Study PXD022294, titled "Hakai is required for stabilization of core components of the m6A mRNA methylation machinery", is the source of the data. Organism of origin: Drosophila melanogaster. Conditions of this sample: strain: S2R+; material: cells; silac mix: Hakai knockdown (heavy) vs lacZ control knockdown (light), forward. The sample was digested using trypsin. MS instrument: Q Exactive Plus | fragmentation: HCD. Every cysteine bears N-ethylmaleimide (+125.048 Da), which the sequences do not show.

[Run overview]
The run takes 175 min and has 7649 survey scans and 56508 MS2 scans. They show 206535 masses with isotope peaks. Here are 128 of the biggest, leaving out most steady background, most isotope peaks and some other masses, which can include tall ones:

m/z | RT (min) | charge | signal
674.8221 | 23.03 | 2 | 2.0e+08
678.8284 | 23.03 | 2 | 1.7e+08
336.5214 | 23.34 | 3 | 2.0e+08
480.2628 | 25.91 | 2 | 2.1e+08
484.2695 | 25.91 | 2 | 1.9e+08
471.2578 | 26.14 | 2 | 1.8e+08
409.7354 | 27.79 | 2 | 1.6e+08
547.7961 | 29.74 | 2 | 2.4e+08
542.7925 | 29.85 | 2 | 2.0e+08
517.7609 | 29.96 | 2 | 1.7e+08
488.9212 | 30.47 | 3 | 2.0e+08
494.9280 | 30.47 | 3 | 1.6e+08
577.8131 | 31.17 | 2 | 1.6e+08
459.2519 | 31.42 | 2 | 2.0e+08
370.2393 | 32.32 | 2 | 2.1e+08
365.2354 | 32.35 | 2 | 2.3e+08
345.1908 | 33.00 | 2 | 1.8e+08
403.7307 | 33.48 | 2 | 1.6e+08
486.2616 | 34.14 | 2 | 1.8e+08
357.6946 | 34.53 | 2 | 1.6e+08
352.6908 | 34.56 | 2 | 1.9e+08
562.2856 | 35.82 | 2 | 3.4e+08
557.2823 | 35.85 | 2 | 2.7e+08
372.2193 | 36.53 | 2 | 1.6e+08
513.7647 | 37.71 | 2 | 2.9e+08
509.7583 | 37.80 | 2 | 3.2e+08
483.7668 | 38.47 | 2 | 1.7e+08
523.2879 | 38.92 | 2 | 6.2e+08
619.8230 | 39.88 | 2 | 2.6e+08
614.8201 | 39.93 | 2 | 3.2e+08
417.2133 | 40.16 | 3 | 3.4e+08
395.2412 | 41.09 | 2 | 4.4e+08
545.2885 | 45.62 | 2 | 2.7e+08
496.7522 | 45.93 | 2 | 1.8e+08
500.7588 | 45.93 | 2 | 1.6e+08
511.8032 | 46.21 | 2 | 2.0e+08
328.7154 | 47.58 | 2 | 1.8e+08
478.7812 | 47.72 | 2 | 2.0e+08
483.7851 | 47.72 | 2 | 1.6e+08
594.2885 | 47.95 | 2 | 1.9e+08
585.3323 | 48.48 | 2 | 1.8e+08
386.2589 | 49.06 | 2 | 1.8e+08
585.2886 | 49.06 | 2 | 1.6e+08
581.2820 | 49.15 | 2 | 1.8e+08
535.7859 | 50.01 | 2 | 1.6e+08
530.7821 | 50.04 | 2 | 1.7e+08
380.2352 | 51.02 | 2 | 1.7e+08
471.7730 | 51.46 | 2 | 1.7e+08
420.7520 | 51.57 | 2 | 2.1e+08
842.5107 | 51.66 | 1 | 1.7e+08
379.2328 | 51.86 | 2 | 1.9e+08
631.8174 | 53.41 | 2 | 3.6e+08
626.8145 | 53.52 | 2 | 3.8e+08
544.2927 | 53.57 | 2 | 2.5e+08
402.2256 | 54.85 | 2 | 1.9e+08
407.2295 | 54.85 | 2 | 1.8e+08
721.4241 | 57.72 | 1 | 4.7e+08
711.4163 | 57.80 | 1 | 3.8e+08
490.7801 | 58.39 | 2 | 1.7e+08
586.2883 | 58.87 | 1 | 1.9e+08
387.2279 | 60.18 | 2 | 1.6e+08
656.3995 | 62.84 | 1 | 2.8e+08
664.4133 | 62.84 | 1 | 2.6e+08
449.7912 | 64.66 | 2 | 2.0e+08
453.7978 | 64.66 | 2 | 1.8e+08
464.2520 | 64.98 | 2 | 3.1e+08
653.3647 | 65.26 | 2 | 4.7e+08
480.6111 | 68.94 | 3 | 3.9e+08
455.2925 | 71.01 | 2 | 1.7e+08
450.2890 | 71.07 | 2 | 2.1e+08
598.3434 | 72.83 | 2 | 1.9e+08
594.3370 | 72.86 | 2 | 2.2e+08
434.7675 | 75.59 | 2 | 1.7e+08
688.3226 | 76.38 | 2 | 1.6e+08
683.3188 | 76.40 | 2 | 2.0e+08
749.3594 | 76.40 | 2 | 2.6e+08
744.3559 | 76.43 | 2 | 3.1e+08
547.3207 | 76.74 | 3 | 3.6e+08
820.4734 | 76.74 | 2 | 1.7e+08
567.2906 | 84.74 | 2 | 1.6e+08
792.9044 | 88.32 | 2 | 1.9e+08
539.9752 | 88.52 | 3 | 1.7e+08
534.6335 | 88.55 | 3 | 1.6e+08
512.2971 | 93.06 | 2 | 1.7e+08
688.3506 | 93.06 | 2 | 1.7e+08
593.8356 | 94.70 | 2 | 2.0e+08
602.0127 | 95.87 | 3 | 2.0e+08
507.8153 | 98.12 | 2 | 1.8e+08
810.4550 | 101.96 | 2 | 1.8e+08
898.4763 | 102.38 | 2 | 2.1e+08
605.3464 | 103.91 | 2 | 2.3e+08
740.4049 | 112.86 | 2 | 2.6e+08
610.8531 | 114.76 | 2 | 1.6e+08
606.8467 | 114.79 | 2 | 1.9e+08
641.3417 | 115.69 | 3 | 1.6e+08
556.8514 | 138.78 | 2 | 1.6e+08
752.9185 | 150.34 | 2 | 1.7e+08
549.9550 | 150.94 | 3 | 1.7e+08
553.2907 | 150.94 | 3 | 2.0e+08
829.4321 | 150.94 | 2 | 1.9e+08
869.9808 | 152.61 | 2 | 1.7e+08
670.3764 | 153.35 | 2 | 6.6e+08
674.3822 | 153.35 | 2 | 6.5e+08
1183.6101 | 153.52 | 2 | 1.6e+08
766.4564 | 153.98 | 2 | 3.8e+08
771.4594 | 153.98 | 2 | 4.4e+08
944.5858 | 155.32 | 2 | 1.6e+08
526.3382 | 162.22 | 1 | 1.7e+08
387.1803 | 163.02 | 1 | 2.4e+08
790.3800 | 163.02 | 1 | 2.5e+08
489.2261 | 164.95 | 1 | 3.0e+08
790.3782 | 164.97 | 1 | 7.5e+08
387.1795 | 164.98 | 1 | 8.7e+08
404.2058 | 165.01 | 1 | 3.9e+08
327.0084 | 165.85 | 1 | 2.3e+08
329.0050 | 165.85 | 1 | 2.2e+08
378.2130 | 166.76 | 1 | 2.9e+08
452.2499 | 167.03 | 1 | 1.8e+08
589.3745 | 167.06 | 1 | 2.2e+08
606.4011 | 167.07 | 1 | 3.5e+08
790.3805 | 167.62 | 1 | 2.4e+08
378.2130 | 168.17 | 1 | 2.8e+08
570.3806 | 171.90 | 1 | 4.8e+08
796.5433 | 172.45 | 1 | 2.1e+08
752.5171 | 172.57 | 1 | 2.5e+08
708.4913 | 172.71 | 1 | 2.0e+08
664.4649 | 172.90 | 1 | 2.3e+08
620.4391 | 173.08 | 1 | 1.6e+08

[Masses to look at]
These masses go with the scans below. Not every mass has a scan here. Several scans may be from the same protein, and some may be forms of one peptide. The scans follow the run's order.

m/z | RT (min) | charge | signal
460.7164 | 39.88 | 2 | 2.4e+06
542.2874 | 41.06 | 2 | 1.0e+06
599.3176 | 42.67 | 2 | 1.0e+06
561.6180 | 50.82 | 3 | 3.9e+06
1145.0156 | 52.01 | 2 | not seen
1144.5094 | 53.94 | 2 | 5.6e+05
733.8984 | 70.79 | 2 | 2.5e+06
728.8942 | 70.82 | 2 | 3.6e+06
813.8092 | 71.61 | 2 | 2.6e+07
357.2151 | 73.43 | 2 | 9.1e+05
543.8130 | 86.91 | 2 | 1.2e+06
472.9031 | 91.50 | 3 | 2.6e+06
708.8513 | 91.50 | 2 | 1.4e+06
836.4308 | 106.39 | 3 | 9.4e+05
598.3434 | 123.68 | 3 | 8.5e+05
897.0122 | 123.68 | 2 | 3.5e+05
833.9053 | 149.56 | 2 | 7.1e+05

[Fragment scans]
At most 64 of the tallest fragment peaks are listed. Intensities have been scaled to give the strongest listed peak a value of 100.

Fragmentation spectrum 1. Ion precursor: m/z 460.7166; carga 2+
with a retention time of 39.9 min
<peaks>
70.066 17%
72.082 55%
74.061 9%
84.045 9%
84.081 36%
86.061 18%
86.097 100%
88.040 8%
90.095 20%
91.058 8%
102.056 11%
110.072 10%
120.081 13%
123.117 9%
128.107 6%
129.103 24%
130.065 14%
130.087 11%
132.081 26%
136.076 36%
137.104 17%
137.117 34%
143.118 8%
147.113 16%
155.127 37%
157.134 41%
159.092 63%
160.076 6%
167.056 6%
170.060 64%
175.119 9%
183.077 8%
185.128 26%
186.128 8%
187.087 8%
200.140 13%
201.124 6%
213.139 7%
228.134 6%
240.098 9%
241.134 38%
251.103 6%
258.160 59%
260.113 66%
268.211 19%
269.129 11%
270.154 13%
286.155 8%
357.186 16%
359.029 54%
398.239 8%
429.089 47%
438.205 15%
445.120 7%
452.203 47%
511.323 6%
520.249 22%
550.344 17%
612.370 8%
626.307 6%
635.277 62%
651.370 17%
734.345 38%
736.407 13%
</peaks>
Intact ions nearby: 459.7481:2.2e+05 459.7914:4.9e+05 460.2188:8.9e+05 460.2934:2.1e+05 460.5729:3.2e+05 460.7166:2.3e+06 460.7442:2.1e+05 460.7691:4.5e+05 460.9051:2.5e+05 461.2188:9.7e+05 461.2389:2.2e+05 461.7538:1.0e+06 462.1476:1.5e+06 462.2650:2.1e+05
Interpreted peaks: nothing assigned
Possible identities: none found

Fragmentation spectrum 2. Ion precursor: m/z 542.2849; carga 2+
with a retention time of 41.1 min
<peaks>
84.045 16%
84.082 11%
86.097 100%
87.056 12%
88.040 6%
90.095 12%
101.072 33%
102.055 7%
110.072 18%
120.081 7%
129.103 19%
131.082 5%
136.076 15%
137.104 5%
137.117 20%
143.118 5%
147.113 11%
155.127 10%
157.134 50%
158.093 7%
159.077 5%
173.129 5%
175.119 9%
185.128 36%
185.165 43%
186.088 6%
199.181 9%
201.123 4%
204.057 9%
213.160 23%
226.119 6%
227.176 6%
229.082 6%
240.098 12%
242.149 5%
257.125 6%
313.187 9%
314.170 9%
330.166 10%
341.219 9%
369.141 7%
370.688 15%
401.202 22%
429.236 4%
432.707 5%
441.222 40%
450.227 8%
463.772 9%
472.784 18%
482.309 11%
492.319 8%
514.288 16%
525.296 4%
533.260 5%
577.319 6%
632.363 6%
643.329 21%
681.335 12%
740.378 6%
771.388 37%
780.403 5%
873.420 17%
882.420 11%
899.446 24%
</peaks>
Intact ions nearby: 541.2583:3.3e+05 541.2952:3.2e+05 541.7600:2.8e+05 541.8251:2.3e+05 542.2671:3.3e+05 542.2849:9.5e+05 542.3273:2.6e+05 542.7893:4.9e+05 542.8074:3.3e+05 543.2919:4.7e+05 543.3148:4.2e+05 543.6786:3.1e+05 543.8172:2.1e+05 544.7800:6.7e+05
Interpreted peaks: 314.170 = y2 +ER(+10), 401.202 = y3 +S, 514.288 = y4 +L, 643.329 = y5 +E, 771.388 = y6 +Q, 450.227 = y7++ +Q, 185.128 = b2 +AL, 313.187 = b3 +Q, 899.446 = b8, 441.222 = y7-H2O++, 882.420 = b8-NH3, 157.134 = a2, 173.129 = internal LS-CO, 201.123 = internal LS, 242.149 = internal LQ, 257.125 = internal QQ, 330.166 = internal ELS, 84.045 = imm E-H2O, 86.097 = imm L/I, 101.072 = imm Q, 102.055 = imm E
Possible identities:
#1 ALQQELSER(+10), 0.90

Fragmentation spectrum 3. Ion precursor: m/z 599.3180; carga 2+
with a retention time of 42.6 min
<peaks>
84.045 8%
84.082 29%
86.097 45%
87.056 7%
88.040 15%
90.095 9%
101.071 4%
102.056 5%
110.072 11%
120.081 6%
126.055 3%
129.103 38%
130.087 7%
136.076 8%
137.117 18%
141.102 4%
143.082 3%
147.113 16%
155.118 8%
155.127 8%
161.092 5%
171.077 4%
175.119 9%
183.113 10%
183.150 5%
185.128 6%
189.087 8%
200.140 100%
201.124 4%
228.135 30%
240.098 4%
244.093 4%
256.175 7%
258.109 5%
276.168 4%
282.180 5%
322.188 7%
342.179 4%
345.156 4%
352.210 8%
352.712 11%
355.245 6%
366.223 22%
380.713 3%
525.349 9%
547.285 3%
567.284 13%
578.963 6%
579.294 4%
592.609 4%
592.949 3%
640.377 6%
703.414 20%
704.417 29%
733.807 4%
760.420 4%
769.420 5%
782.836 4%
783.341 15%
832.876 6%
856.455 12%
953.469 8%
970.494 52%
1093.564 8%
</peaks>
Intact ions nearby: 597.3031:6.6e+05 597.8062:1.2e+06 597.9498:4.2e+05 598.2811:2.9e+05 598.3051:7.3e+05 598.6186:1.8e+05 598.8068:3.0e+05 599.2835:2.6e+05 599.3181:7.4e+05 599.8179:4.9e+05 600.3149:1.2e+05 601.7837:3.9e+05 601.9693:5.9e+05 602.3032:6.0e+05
Interpreted peaks: 155.127 = y1 +K(+8), 256.175 = y2 +T, 355.245 = y3 +V, 525.349 = y5 +GL, 640.377 = y6 +D, 769.420 = y7 +E, 856.455 = y8 +S, 970.494 = y9 +N, 228.135 = b2 +NI, 342.179 = b3 +N, 137.117 = y1-H2O, 953.469 = y9-NH3, 87.056 = a1, 200.140 = a2, 183.113 = internal VT-H2O, 201.124 = internal VT, 84.045 = imm E-H2O, 86.097 = imm L/I, 88.040 = imm D, 102.056 = imm E
Possible identities:
#1 NINSEDGLVTK(+8), 0.99

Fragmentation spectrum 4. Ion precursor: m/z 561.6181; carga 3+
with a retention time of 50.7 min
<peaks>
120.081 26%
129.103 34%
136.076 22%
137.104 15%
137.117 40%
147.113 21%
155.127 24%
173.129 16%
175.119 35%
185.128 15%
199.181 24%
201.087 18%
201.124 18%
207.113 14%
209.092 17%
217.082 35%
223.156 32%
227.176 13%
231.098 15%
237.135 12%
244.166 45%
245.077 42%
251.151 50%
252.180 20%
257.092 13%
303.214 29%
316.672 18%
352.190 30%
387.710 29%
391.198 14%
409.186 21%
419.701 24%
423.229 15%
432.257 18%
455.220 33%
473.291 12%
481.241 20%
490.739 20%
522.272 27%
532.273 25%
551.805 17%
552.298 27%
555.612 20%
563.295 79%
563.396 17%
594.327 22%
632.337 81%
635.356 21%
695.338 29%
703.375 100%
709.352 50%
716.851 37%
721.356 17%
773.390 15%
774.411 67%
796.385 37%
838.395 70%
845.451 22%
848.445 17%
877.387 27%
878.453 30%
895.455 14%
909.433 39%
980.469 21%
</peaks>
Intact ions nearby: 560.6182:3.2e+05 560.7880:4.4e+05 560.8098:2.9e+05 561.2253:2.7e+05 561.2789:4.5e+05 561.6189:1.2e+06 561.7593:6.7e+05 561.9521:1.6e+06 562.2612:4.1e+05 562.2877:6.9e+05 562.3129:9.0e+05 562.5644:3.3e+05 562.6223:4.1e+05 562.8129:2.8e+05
Interpreted peaks: 175.119 = y1 +R, 303.214 = y2 +K, 432.257 = y3 +E, 632.337 = y5 +AE, 316.672 = y5++, 703.375 = y6 +A, 352.190 = y6++, 774.411 = y7 +A, 387.710 = y7++, 845.451 = y8 +A, 423.229 = y8++, 716.851 = y13++, 773.390 = y14++ +L, 251.151 = b2 +HL, 481.241 = b4 +TE, 594.327 = b5 +L, 709.352 = b6 +D, 838.395 = b7 +E, 419.701 = b7++, 909.433 = b8 +A, 455.220 = b8++, 980.469 = b9 +A, 490.739 = b9++, 223.156 = a2, 555.612 = precursor-H2O+++, 201.087 = internal EA, 217.082 = internal DE-CO, 231.098 = internal TE, 245.077 = internal DE
Possible identities:
#1 HLTELDEAAAAEEKR, 0.99

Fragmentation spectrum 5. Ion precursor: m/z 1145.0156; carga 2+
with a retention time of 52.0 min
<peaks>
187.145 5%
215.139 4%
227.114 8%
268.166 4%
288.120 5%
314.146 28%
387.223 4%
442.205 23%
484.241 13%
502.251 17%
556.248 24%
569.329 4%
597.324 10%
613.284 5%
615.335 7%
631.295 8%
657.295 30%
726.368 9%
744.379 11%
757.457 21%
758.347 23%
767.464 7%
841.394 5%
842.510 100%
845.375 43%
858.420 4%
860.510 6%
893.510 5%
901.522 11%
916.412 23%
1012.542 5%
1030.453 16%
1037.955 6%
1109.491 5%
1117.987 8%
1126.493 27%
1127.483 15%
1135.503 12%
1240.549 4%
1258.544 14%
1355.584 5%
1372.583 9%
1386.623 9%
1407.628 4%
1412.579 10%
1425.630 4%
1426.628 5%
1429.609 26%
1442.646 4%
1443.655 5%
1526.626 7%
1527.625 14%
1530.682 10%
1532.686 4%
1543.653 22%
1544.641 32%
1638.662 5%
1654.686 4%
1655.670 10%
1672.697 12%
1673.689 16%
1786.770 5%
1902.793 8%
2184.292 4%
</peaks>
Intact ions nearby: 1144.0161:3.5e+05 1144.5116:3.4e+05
Interpreted peaks: 227.114 = y2 +AH, 314.146 = y3 +S, 442.205 = y5 +GA, 556.248 = y6 +N, 657.295 = y7 +T, 758.347 = y8 +T, 845.375 = y9 +S, 916.412 = y10 +A, 1030.453 = y11 +N, 1258.544 = y13 +NN, 1372.583 = y14 +N, 1429.609 = y15 +G, 1543.653 = y16 +N, 1672.697 = y17 +E, 215.139 = b2 +LT, 387.223 = b4 +AT, 502.251 = b5 +D, 615.335 = b6 +L, 744.379 = b7 +E, 858.420 = b8 +N, 1442.646 = b14, 1412.579 = y15-NH3, 1526.626 = y16-NH3, 1654.686 = y17-H2O, 1655.670 = y17-NH3, 268.166 = b3-H2O, 484.241 = b5-H2O, 597.324 = b6-H2O, 726.368 = b7-H2O, 841.394 = b8-NH3, 1126.493 = b11-NH3, 1240.549 = b12-NH3, 1425.630 = b14-NH3, 187.145 = a2, 1135.503 = precursor-NH3++, 288.120 = internal ATD, 1426.628 = b14-NH3 iso1, 1443.655 = b14 iso1, 1527.625 = y16-NH3 iso1, 1673.689 = y17 iso1
Possible identities:
#1 LTATDLENGNNNNASTTNGASAH as its M+2 isotope, 0.99

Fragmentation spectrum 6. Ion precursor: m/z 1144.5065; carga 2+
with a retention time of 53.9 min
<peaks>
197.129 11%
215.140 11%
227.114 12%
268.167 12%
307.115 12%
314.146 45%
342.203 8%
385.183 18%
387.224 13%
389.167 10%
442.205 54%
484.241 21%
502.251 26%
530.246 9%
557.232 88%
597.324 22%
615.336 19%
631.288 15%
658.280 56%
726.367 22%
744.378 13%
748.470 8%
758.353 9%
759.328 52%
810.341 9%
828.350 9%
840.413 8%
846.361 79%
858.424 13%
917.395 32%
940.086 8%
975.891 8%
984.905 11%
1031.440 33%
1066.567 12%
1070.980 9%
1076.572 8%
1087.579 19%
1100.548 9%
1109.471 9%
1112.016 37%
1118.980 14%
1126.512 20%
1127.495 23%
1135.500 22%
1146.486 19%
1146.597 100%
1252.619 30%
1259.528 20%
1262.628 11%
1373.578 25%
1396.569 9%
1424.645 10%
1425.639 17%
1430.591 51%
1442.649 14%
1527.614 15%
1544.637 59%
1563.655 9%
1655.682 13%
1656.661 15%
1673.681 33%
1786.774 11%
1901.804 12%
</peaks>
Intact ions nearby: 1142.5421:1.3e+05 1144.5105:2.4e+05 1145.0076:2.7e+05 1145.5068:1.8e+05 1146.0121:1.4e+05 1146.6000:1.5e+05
Interpreted peaks: 227.114 = y2 +AH, 314.146 = y3 +S, 385.183 = y4 +A, 442.205 = y5 +G, 557.232 = y6 +N(deam), 658.280 = y7 +T, 759.328 = y8 +T, 846.361 = y9 +S, 917.395 = y10 +A, 1031.440 = y11 +N, 1259.528 = y13 +NN, 1373.578 = y14 +N, 1430.591 = y15 +G, 1544.637 = y16 +N, 1673.681 = y17 +E, 1786.774 = y18 +L, 1901.804 = y19 +D, 215.140 = b2 +LT, 387.224 = b4 +AT, 502.251 = b5 +D, 615.336 = b6 +L, 744.378 = b7 +E, 858.424 = b8 +N, 1442.649 = b14, 828.350 = y9-H2O, 1527.614 = y16-NH3, 1656.661 = y17-NH3, 197.129 = b2-H2O, 268.167 = b3-H2O, 484.241 = b5-H2O, 597.324 = b6-H2O, 726.367 = b7-H2O, 840.413 = b8-H2O, 1126.512 = b11-NH3, 1424.645 = b14-H2O, 1425.639 = b14-NH3, 1135.500 = precursor-H2O++, 389.167 = internal TATD
Possible identities:
#1 LTATDLENGNNNNASTTN(deam)GASAH, 0.99

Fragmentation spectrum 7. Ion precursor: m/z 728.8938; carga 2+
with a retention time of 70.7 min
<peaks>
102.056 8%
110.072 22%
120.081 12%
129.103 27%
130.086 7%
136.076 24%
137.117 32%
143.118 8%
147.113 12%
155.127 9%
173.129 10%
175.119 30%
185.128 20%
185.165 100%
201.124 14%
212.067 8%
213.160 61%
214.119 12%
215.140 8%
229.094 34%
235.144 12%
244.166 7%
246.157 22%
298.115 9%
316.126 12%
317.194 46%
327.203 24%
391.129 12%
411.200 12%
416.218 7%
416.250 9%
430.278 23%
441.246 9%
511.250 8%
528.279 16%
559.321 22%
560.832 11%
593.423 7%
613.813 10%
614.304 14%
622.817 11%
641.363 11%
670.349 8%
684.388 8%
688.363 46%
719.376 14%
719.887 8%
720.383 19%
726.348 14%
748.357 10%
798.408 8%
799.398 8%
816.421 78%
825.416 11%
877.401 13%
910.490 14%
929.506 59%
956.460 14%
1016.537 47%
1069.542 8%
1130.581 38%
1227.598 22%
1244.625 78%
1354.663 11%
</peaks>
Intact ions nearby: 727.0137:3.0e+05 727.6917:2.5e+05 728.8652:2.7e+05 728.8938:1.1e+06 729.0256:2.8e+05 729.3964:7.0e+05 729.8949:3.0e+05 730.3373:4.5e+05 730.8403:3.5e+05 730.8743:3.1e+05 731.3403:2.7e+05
Interpreted peaks: 175.119 = y1 +R, 246.157 = y2 +A, 317.194 = y3 +A, 430.278 = y4 +I, 559.321 = y5 +E, 688.363 = y6 +E, 816.421 = y7 +Q, 929.506 = y8 +L, 1016.537 = y9 +S, 1130.581 = y10 +N, 1244.625 = y11 +N, 622.817 = y11++, 213.160 = b2 +IV, 327.203 = b3 +N, 441.246 = b4 +N, 528.279 = b5 +S, 641.363 = b6 +L, 670.349 = y6-H2O, 798.408 = y7-H2O, 799.398 = y7-NH3, 1227.598 = y11-NH3, 613.813 = y11-H2O++, 614.304 = y11-NH3++, 511.250 = b5-NH3, 185.165 = a2, 719.887 = precursor-H2O++, 720.383 = precursor-NH3++, 173.129 = internal SL-CO, 185.128 = internal IA, 201.124 = internal SL, 214.119 = internal VN, 229.094 = internal NN, 298.115 = internal NNS-H2O, 316.126 = internal NNS, 102.056 = imm E
Possible identities:
#1 IVNNSLQEEIAAR, 0.99

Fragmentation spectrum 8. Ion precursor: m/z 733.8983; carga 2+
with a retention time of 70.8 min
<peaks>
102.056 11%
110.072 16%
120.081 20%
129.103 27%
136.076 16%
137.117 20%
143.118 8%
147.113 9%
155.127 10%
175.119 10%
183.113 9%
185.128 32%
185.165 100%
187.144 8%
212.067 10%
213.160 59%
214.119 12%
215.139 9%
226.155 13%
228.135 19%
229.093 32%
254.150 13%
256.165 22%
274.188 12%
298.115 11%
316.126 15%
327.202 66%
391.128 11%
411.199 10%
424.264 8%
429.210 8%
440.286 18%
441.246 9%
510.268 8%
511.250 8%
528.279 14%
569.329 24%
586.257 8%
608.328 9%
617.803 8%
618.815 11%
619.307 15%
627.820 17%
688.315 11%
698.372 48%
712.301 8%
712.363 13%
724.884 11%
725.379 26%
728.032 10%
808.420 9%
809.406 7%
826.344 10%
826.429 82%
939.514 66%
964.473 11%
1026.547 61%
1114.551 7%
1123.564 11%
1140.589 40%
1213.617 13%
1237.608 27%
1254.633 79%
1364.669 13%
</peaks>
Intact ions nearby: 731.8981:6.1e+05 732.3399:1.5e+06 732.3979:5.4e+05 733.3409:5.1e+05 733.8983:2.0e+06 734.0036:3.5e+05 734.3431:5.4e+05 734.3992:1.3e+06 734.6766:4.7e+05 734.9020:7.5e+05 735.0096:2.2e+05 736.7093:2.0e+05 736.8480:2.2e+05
Against scan 7, the neutral mass is about 10.01 Da heavier. Shared peaks include scan 7's b2, b3, b4 and b5. Moved by the same mass: that scan's y1 to 185.128, y2 to 256.165, y4 to 440.286, y5 to 569.329, y6 to 698.372.
Interpreted peaks: 185.128 = y1 +R(+10), 256.165 = y2 +A, 440.286 = y4 +IA, 569.329 = y5 +E, 698.372 = y6 +E, 826.429 = y7 +Q, 939.514 = y8 +L, 1026.547 = y9 +S, 1254.633 = y11 +NN, 627.820 = y11++, 213.160 = b2 +IV, 327.202 = b3 +N, 441.246 = b4 +N, 528.279 = b5 +S, 1140.589 = b10, 808.420 = y7-H2O, 809.406 = y7-NH3, 1237.608 = y11-NH3, 618.815 = y11-H2O++, 619.307 = y11-NH3++, 510.268 = b5-H2O, 511.250 = b5-NH3, 1123.564 = b10-NH3, 185.165 = a2, 725.379 = precursor-NH3++, 214.119 = internal VN, 229.093 = internal NN, 298.115 = internal NNS-H2O, 316.126 = internal NNS, 429.210 = internal NNSL, 102.056 = imm E
Possible identities:
#1 IVNNSLQEEIAAR(+10), 0.99

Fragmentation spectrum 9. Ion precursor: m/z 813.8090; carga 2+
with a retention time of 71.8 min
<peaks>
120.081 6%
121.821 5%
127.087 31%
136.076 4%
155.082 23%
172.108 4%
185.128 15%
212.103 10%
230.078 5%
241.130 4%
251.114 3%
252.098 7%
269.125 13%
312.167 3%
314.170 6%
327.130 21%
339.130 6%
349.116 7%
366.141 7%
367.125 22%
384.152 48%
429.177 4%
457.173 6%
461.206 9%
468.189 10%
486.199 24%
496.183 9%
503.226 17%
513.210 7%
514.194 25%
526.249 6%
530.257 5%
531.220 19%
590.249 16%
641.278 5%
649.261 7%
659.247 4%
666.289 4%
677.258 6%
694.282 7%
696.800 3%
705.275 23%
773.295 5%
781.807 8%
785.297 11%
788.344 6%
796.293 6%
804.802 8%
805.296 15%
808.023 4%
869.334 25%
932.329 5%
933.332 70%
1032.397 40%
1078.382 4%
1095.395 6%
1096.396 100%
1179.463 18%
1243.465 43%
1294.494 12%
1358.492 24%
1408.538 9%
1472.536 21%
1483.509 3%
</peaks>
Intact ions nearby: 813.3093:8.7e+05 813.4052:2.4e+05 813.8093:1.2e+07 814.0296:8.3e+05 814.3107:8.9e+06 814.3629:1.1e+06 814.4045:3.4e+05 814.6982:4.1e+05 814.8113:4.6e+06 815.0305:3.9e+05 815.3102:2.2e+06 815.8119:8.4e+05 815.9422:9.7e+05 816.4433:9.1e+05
Interpreted peaks: nothing assigned
Possible identities: no confident match

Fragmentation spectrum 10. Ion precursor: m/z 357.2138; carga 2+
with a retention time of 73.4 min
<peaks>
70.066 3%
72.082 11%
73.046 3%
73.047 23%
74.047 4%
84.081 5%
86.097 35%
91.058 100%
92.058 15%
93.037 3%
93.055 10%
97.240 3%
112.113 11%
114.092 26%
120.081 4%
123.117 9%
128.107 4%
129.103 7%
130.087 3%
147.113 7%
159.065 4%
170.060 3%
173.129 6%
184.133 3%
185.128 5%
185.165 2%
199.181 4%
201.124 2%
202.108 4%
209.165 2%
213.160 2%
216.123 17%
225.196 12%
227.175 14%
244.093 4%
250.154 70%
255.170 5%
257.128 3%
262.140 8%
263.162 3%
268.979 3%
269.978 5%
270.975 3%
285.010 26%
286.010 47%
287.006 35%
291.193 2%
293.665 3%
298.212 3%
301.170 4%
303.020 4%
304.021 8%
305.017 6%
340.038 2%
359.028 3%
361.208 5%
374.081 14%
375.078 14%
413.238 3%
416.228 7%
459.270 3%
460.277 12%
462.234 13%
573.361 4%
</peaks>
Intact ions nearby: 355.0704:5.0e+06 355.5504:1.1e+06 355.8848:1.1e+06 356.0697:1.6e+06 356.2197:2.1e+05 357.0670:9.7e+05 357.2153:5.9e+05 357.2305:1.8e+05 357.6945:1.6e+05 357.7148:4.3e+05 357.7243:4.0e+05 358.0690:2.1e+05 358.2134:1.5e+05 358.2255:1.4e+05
Interpreted peaks: nothing assigned
Possible identities: unknown

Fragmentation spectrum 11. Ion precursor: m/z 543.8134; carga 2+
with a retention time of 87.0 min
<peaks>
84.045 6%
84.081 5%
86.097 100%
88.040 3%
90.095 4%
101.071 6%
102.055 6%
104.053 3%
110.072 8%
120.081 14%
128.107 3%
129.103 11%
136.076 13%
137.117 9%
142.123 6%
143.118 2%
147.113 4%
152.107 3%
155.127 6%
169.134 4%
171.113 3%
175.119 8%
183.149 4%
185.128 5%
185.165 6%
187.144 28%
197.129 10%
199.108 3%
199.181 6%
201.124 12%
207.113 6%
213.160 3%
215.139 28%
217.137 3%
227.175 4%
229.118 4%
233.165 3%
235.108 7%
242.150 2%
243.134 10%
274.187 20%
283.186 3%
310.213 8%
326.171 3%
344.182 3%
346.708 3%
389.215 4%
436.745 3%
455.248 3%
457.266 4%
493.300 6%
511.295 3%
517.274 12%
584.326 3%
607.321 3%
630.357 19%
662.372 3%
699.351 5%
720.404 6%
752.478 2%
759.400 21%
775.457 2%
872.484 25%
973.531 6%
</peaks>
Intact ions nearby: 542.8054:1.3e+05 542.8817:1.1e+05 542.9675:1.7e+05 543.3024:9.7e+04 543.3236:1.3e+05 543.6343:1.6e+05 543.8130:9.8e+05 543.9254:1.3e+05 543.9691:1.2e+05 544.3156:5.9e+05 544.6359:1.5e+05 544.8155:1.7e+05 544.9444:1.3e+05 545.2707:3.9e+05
Interpreted peaks: 175.119 = y1 +R, 274.187 = y2 +V, 389.215 = y3 +D, 517.274 = y4 +Q, 630.357 = y5 +I, 759.400 = y6 +E, 872.484 = y7 +L, 436.745 = y7++, 973.531 = y8 +T, 215.139 = b2 +LT, 457.266 = b4 +LE, 197.129 = b2-H2O, 310.213 = b3-H2O, 187.144 = a2, 242.150 = internal IQ, 243.134 = internal LE, 326.171 = internal TLE-H2O, 344.182 = internal TLE, 84.045 = imm E-H2O, 86.097 = imm L/I, 88.040 = imm D, 101.071 = imm Q, 102.055 = imm E
Possible identities:
#1 LTLEIQDVR, 0.99

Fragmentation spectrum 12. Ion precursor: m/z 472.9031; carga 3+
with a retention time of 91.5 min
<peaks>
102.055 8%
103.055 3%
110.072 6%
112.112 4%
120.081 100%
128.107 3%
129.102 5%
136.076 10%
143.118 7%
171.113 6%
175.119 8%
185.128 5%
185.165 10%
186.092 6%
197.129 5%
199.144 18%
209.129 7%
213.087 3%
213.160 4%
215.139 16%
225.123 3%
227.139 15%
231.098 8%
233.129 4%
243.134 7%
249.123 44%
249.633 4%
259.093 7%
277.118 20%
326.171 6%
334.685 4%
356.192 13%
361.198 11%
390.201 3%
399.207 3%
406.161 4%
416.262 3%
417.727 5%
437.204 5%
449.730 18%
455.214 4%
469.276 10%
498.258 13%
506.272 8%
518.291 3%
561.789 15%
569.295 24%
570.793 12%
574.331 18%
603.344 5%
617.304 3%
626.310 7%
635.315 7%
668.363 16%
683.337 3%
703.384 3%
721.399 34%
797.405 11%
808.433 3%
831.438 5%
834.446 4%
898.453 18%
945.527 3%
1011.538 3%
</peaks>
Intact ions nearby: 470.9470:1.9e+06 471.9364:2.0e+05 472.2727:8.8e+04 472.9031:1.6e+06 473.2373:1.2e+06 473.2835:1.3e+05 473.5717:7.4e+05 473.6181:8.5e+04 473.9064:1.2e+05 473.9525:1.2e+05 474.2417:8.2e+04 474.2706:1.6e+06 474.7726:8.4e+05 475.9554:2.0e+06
Interpreted peaks: 175.119 = y1 +R, 361.198 = y2 +W, 498.258 = y3 +H, 249.633 = y3++, 569.295 = y4 +A, 668.363 = y5 +V, 334.685 = y5++, 797.405 = y6 +E, 399.207 = y6++, 898.453 = y7 +T, 449.730 = y7++, 1011.538 = y8 +L, 506.272 = y8++, 570.793 = y9++ +E, 635.315 = y10++ +E, 277.118 = b2 +FE, 406.161 = b3 +E, 326.171 = y5-NH3++, 390.201 = y6-H2O++, 561.789 = y9-H2O++, 626.310 = y10-H2O++, 249.123 = a2, 143.118 = internal VA-CO, 171.113 = internal VA, 197.129 = internal LT-H2O, 213.087 = internal TE-H2O, 215.139 = internal LT, 225.123 = internal EL-H2O, 231.098 = internal TE, 243.134 = internal EL, 259.093 = internal EE, 102.055 = imm E, 110.072 = imm H, 120.081 = imm F
Possible identities:
#1 FEELTEVAHWR, 0.99

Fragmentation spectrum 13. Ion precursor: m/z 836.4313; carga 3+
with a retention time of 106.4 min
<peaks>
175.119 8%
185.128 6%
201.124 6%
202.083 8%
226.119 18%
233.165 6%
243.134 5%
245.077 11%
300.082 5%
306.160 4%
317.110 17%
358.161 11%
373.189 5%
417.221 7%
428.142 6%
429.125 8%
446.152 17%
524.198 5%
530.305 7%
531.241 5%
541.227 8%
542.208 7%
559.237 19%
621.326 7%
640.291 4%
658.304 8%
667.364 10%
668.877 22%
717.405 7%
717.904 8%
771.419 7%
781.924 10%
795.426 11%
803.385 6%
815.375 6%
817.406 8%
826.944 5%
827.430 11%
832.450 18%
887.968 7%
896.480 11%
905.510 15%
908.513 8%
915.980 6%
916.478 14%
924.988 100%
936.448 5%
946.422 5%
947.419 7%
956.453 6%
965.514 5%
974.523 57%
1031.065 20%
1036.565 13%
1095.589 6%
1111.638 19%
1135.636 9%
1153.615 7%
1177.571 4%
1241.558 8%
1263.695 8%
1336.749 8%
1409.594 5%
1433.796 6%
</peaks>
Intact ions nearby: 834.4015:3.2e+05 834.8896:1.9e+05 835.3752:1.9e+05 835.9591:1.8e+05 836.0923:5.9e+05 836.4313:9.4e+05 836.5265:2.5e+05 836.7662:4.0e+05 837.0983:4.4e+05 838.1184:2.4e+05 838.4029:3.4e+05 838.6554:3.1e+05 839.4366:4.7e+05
Interpreted peaks: 175.119 = y1 +R, 417.221 = y3 +QN, 530.305 = y4 +L, 667.364 = y5 +H, 795.426 = y6 +Q, 908.513 = y7 +I, 1036.565 = y8 +Q, 1135.636 = y9 +V, 1263.695 = y10 +Q, 1433.796 = y12 +GL, 717.405 = y12++, 781.924 = y13++ +E, 832.450 = y14++ +T, 896.480 = y15++ +Q, 924.988 = y16++ +G, 974.523 = y17++ +V, 1031.065 = y18++ +L, 1095.589 = y19++ +E, 202.083 = b2 +SN, 317.110 = b3 +D, 446.152 = b4 +E, 559.237 = b5 +L, 658.304 = b6 +V, 887.968 = y15-NH3++, 915.980 = y16-H2O++, 916.478 = y16-NH3++, 965.514 = y17-H2O++, 300.082 = b3-NH3, 428.142 = b4-H2O, 429.125 = b4-NH3, 541.227 = b5-H2O, 542.208 = b5-NH3, 640.291 = b6-H2O, 531.241 = a5, 243.134 = internal EL, 245.077 = internal DE, 358.161 = internal DEL, 717.904 = y12++ iso1
Possible identities:
#1 SNDELVGQTEGLQVQIQHLQNR as its M+1 isotope, 0.99

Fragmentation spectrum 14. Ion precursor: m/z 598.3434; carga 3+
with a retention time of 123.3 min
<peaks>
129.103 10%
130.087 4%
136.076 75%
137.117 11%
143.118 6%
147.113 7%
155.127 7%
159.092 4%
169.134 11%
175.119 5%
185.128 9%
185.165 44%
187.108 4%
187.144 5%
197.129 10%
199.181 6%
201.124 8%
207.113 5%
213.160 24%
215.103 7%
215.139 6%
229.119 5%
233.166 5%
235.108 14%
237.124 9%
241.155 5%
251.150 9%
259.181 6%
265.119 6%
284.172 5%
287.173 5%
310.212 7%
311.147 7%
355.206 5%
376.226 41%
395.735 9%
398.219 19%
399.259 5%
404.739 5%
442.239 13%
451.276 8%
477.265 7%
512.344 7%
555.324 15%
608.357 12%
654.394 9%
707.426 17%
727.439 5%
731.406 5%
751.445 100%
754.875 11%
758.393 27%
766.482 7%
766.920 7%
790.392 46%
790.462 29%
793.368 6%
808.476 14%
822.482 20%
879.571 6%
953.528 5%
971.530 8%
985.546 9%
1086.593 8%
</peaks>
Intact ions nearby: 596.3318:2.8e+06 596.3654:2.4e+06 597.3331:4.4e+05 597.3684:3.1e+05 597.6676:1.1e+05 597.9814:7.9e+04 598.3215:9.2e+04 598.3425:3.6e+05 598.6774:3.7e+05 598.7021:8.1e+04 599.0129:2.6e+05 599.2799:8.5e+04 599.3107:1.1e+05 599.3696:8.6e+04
Interpreted peaks: 155.127 = y1 +K(+8), 284.172 = y2 +E, 355.206 = y3 +A, 442.239 = y4 +S, 555.324 = y5 +I, 654.394 = y6 +V, 751.445 = y7 +P, 376.226 = y7++, 822.482 = y8 +A, 985.546 = y9 +Y, 1086.593 = y10 +T, 251.150 = b2 +IH, 398.219 = b3 +F, 608.357 = b5 +PL, 707.426 = b6 +V, 808.476 = b7 +T, 404.739 = b7++, 971.530 = b8 +Y, 137.117 = y1-H2O, 477.265 = b4-H2O, 790.462 = b7-H2O, 395.735 = b7-H2O++, 953.528 = b8-H2O, 169.134 = internal PV-CO, 185.165 = internal LV-CO, 197.129 = internal PV, 201.124 = internal VT, 207.113 = internal YA-CO, 213.160 = internal LV, 235.108 = internal YA, 237.124 = internal TY-CO, 265.119 = internal TY, 310.212 = internal PLV, 136.076 = imm Y
Possible identities:
#1 IHFPLVTYAPVISAEK(+8), 0.99

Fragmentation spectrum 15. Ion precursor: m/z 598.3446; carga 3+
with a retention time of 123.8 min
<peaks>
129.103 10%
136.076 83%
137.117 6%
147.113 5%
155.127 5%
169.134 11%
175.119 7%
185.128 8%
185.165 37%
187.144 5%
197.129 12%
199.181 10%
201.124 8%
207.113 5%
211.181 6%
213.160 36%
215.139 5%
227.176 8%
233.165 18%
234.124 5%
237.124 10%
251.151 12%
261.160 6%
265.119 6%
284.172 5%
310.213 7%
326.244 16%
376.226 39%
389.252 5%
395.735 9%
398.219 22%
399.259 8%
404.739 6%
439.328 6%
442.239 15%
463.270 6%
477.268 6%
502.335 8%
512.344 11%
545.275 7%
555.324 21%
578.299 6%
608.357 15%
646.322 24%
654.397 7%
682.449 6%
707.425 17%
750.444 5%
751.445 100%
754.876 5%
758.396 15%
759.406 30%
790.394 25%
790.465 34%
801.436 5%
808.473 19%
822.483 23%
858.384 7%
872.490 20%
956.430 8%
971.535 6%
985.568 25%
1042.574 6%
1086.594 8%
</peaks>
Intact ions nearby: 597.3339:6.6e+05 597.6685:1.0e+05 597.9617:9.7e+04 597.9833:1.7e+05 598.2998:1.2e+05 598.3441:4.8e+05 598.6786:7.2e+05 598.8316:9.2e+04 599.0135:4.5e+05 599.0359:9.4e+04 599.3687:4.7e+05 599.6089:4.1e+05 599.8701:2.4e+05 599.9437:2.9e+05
Same precursor as scan 14 and at about the same time. Recurring here: that scan's y2, y4, y5, y6, y7, y7++, y8 and y10.
Interpreted peaks: 155.127 = y1 +K(+8), 284.172 = y2 +E, 442.239 = y4 +SA, 555.324 = y5 +I, 654.397 = y6 +V, 751.445 = y7 +P, 376.226 = y7++, 822.483 = y8 +A, 1086.594 = y10 +TY, 251.151 = b2 +IH, 398.219 = b3 +F, 608.357 = b5 +PL, 707.425 = b6 +V, 808.473 = b7 +T, 404.739 = b7++, 971.535 = b8 +Y, 1042.574 = b9 +A, 137.117 = y1-H2O, 790.465 = b7-H2O, 395.735 = b7-H2O++, 169.134 = internal PV-CO, 185.165 = internal LV-CO, 197.129 = internal PV, 201.124 = internal VT, 213.160 = internal LV, 237.124 = internal TY-CO, 265.119 = internal TY, 310.213 = internal PLV, 477.268 = internal LVTY, 136.076 = imm Y
Possible identities:
#1 IHFPLVTYAPVISAEK(+8), 0.99

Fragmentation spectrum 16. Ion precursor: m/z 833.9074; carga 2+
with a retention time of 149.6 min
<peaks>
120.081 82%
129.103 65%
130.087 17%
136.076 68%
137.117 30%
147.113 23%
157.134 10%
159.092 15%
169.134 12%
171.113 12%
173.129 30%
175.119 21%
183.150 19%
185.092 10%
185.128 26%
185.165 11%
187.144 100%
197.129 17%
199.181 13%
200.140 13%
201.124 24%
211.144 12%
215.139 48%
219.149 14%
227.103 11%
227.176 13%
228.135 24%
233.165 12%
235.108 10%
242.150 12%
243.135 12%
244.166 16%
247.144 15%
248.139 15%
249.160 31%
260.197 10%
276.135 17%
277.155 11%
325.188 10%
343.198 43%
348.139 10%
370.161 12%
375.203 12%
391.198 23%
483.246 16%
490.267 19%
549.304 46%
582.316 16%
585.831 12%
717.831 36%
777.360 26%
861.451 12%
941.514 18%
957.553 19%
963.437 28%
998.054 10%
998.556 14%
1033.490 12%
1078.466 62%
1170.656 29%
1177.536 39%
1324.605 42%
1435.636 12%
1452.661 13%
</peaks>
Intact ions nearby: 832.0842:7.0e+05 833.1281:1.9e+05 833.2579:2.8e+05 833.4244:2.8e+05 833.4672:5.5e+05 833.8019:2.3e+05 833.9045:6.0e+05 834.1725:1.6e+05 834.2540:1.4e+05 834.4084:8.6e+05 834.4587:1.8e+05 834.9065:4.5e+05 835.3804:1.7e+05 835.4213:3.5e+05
Interpreted peaks: 147.113 = y1 +K, 549.304 = y5, 777.360 = y6 +C, 963.437 = y7 +W, 1078.466 = y8 +D, 1177.536 = y9 +V, 1324.605 = y10 +F, 1452.661 = y11 +Q, 215.139 = b2 +TI, 343.198 = b3 +Q, 490.267 = b4 +F, 129.103 = y1-H2O, 130.087 = y1-NH3, 277.155 = y2-NH3, 1435.636 = y11-NH3, 717.831 = y11-H2O++, 197.129 = b2-H2O, 325.188 = b3-H2O, 187.144 = a2, 219.149 = internal FV-CO, 242.150 = internal IQ, 247.144 = internal FV, 248.139 = internal QF-CO, 276.135 = internal QF, 375.203 = internal QFV, 120.081 = imm F, 159.092 = imm W
Possible identities:
#1 TIQFVDWCPTGFK, 0.90

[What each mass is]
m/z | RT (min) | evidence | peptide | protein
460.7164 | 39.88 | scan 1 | not assigned | -
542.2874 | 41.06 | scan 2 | ALQQELSER(+10) | LP11564p (Q9VMC7)
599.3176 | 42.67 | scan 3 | NINSEDGLVTK(+8) | LP11564p (Q9VMC7)
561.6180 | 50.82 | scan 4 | HLTELDEAAAAEEKR | LP11564p (Q9VMC7)
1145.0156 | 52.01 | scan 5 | LTATDLENGNNNNASTTNGASAH as its M+2 isotope | papi
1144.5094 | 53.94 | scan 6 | LTATDLENGNNNNASTTN(deam)GASAH | papi
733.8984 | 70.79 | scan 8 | IVNNSLQEEIAAR(+10) | LP11564p (Q9VMC7)
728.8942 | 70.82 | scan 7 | IVNNSLQEEIAAR | LP11564p (Q9VMC7)
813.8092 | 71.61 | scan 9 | not assigned | -
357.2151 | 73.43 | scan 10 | not assigned | -
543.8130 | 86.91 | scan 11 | LTLEIQDVR | LP11564p (Q9VMC7)
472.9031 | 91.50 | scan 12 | FEELTEVAHWR | papi
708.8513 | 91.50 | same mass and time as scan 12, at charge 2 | FEELTEVAHWR | papi
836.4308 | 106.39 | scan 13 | SNDELVGQTEGLQVQIQHLQNR as its M+1 isotope | LP11564p (Q9VMC7)
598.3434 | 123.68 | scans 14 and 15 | IHFPLVTYAPVISAEK(+8) | alphaTub84D (or a close relative)
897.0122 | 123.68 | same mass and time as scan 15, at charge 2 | IHFPLVTYAPVISAEK(+8) | alphaTub84D (or a close relative)
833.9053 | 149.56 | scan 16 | TIQFVDWCPTGFK | alphaTub84D (or a close relative)

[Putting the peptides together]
- Scans 2, 3, 4, 7, 8, 11 and 13: 6 peptides of LP11564p (CG9545, Q9VMC7). These scans cover residues 174-184, 206-220, 270-278, 308-320, 392-400 and 473-494 of its 704 residues.
- Scans 5, 6 and 12: 2 peptides of Tudor and KH domain-containing protein homolog (papi, Q9VQ91). These scans cover residues 406-416 and 554-576 of its 576 residues.
- Scans 14, 15 and 16: 2 peptides of Tubulin alpha-3 chain (alphaTub84D, P06605). These scans cover residues 265-280 and 340-352 of its 450 residues. Each could also come from a close relative.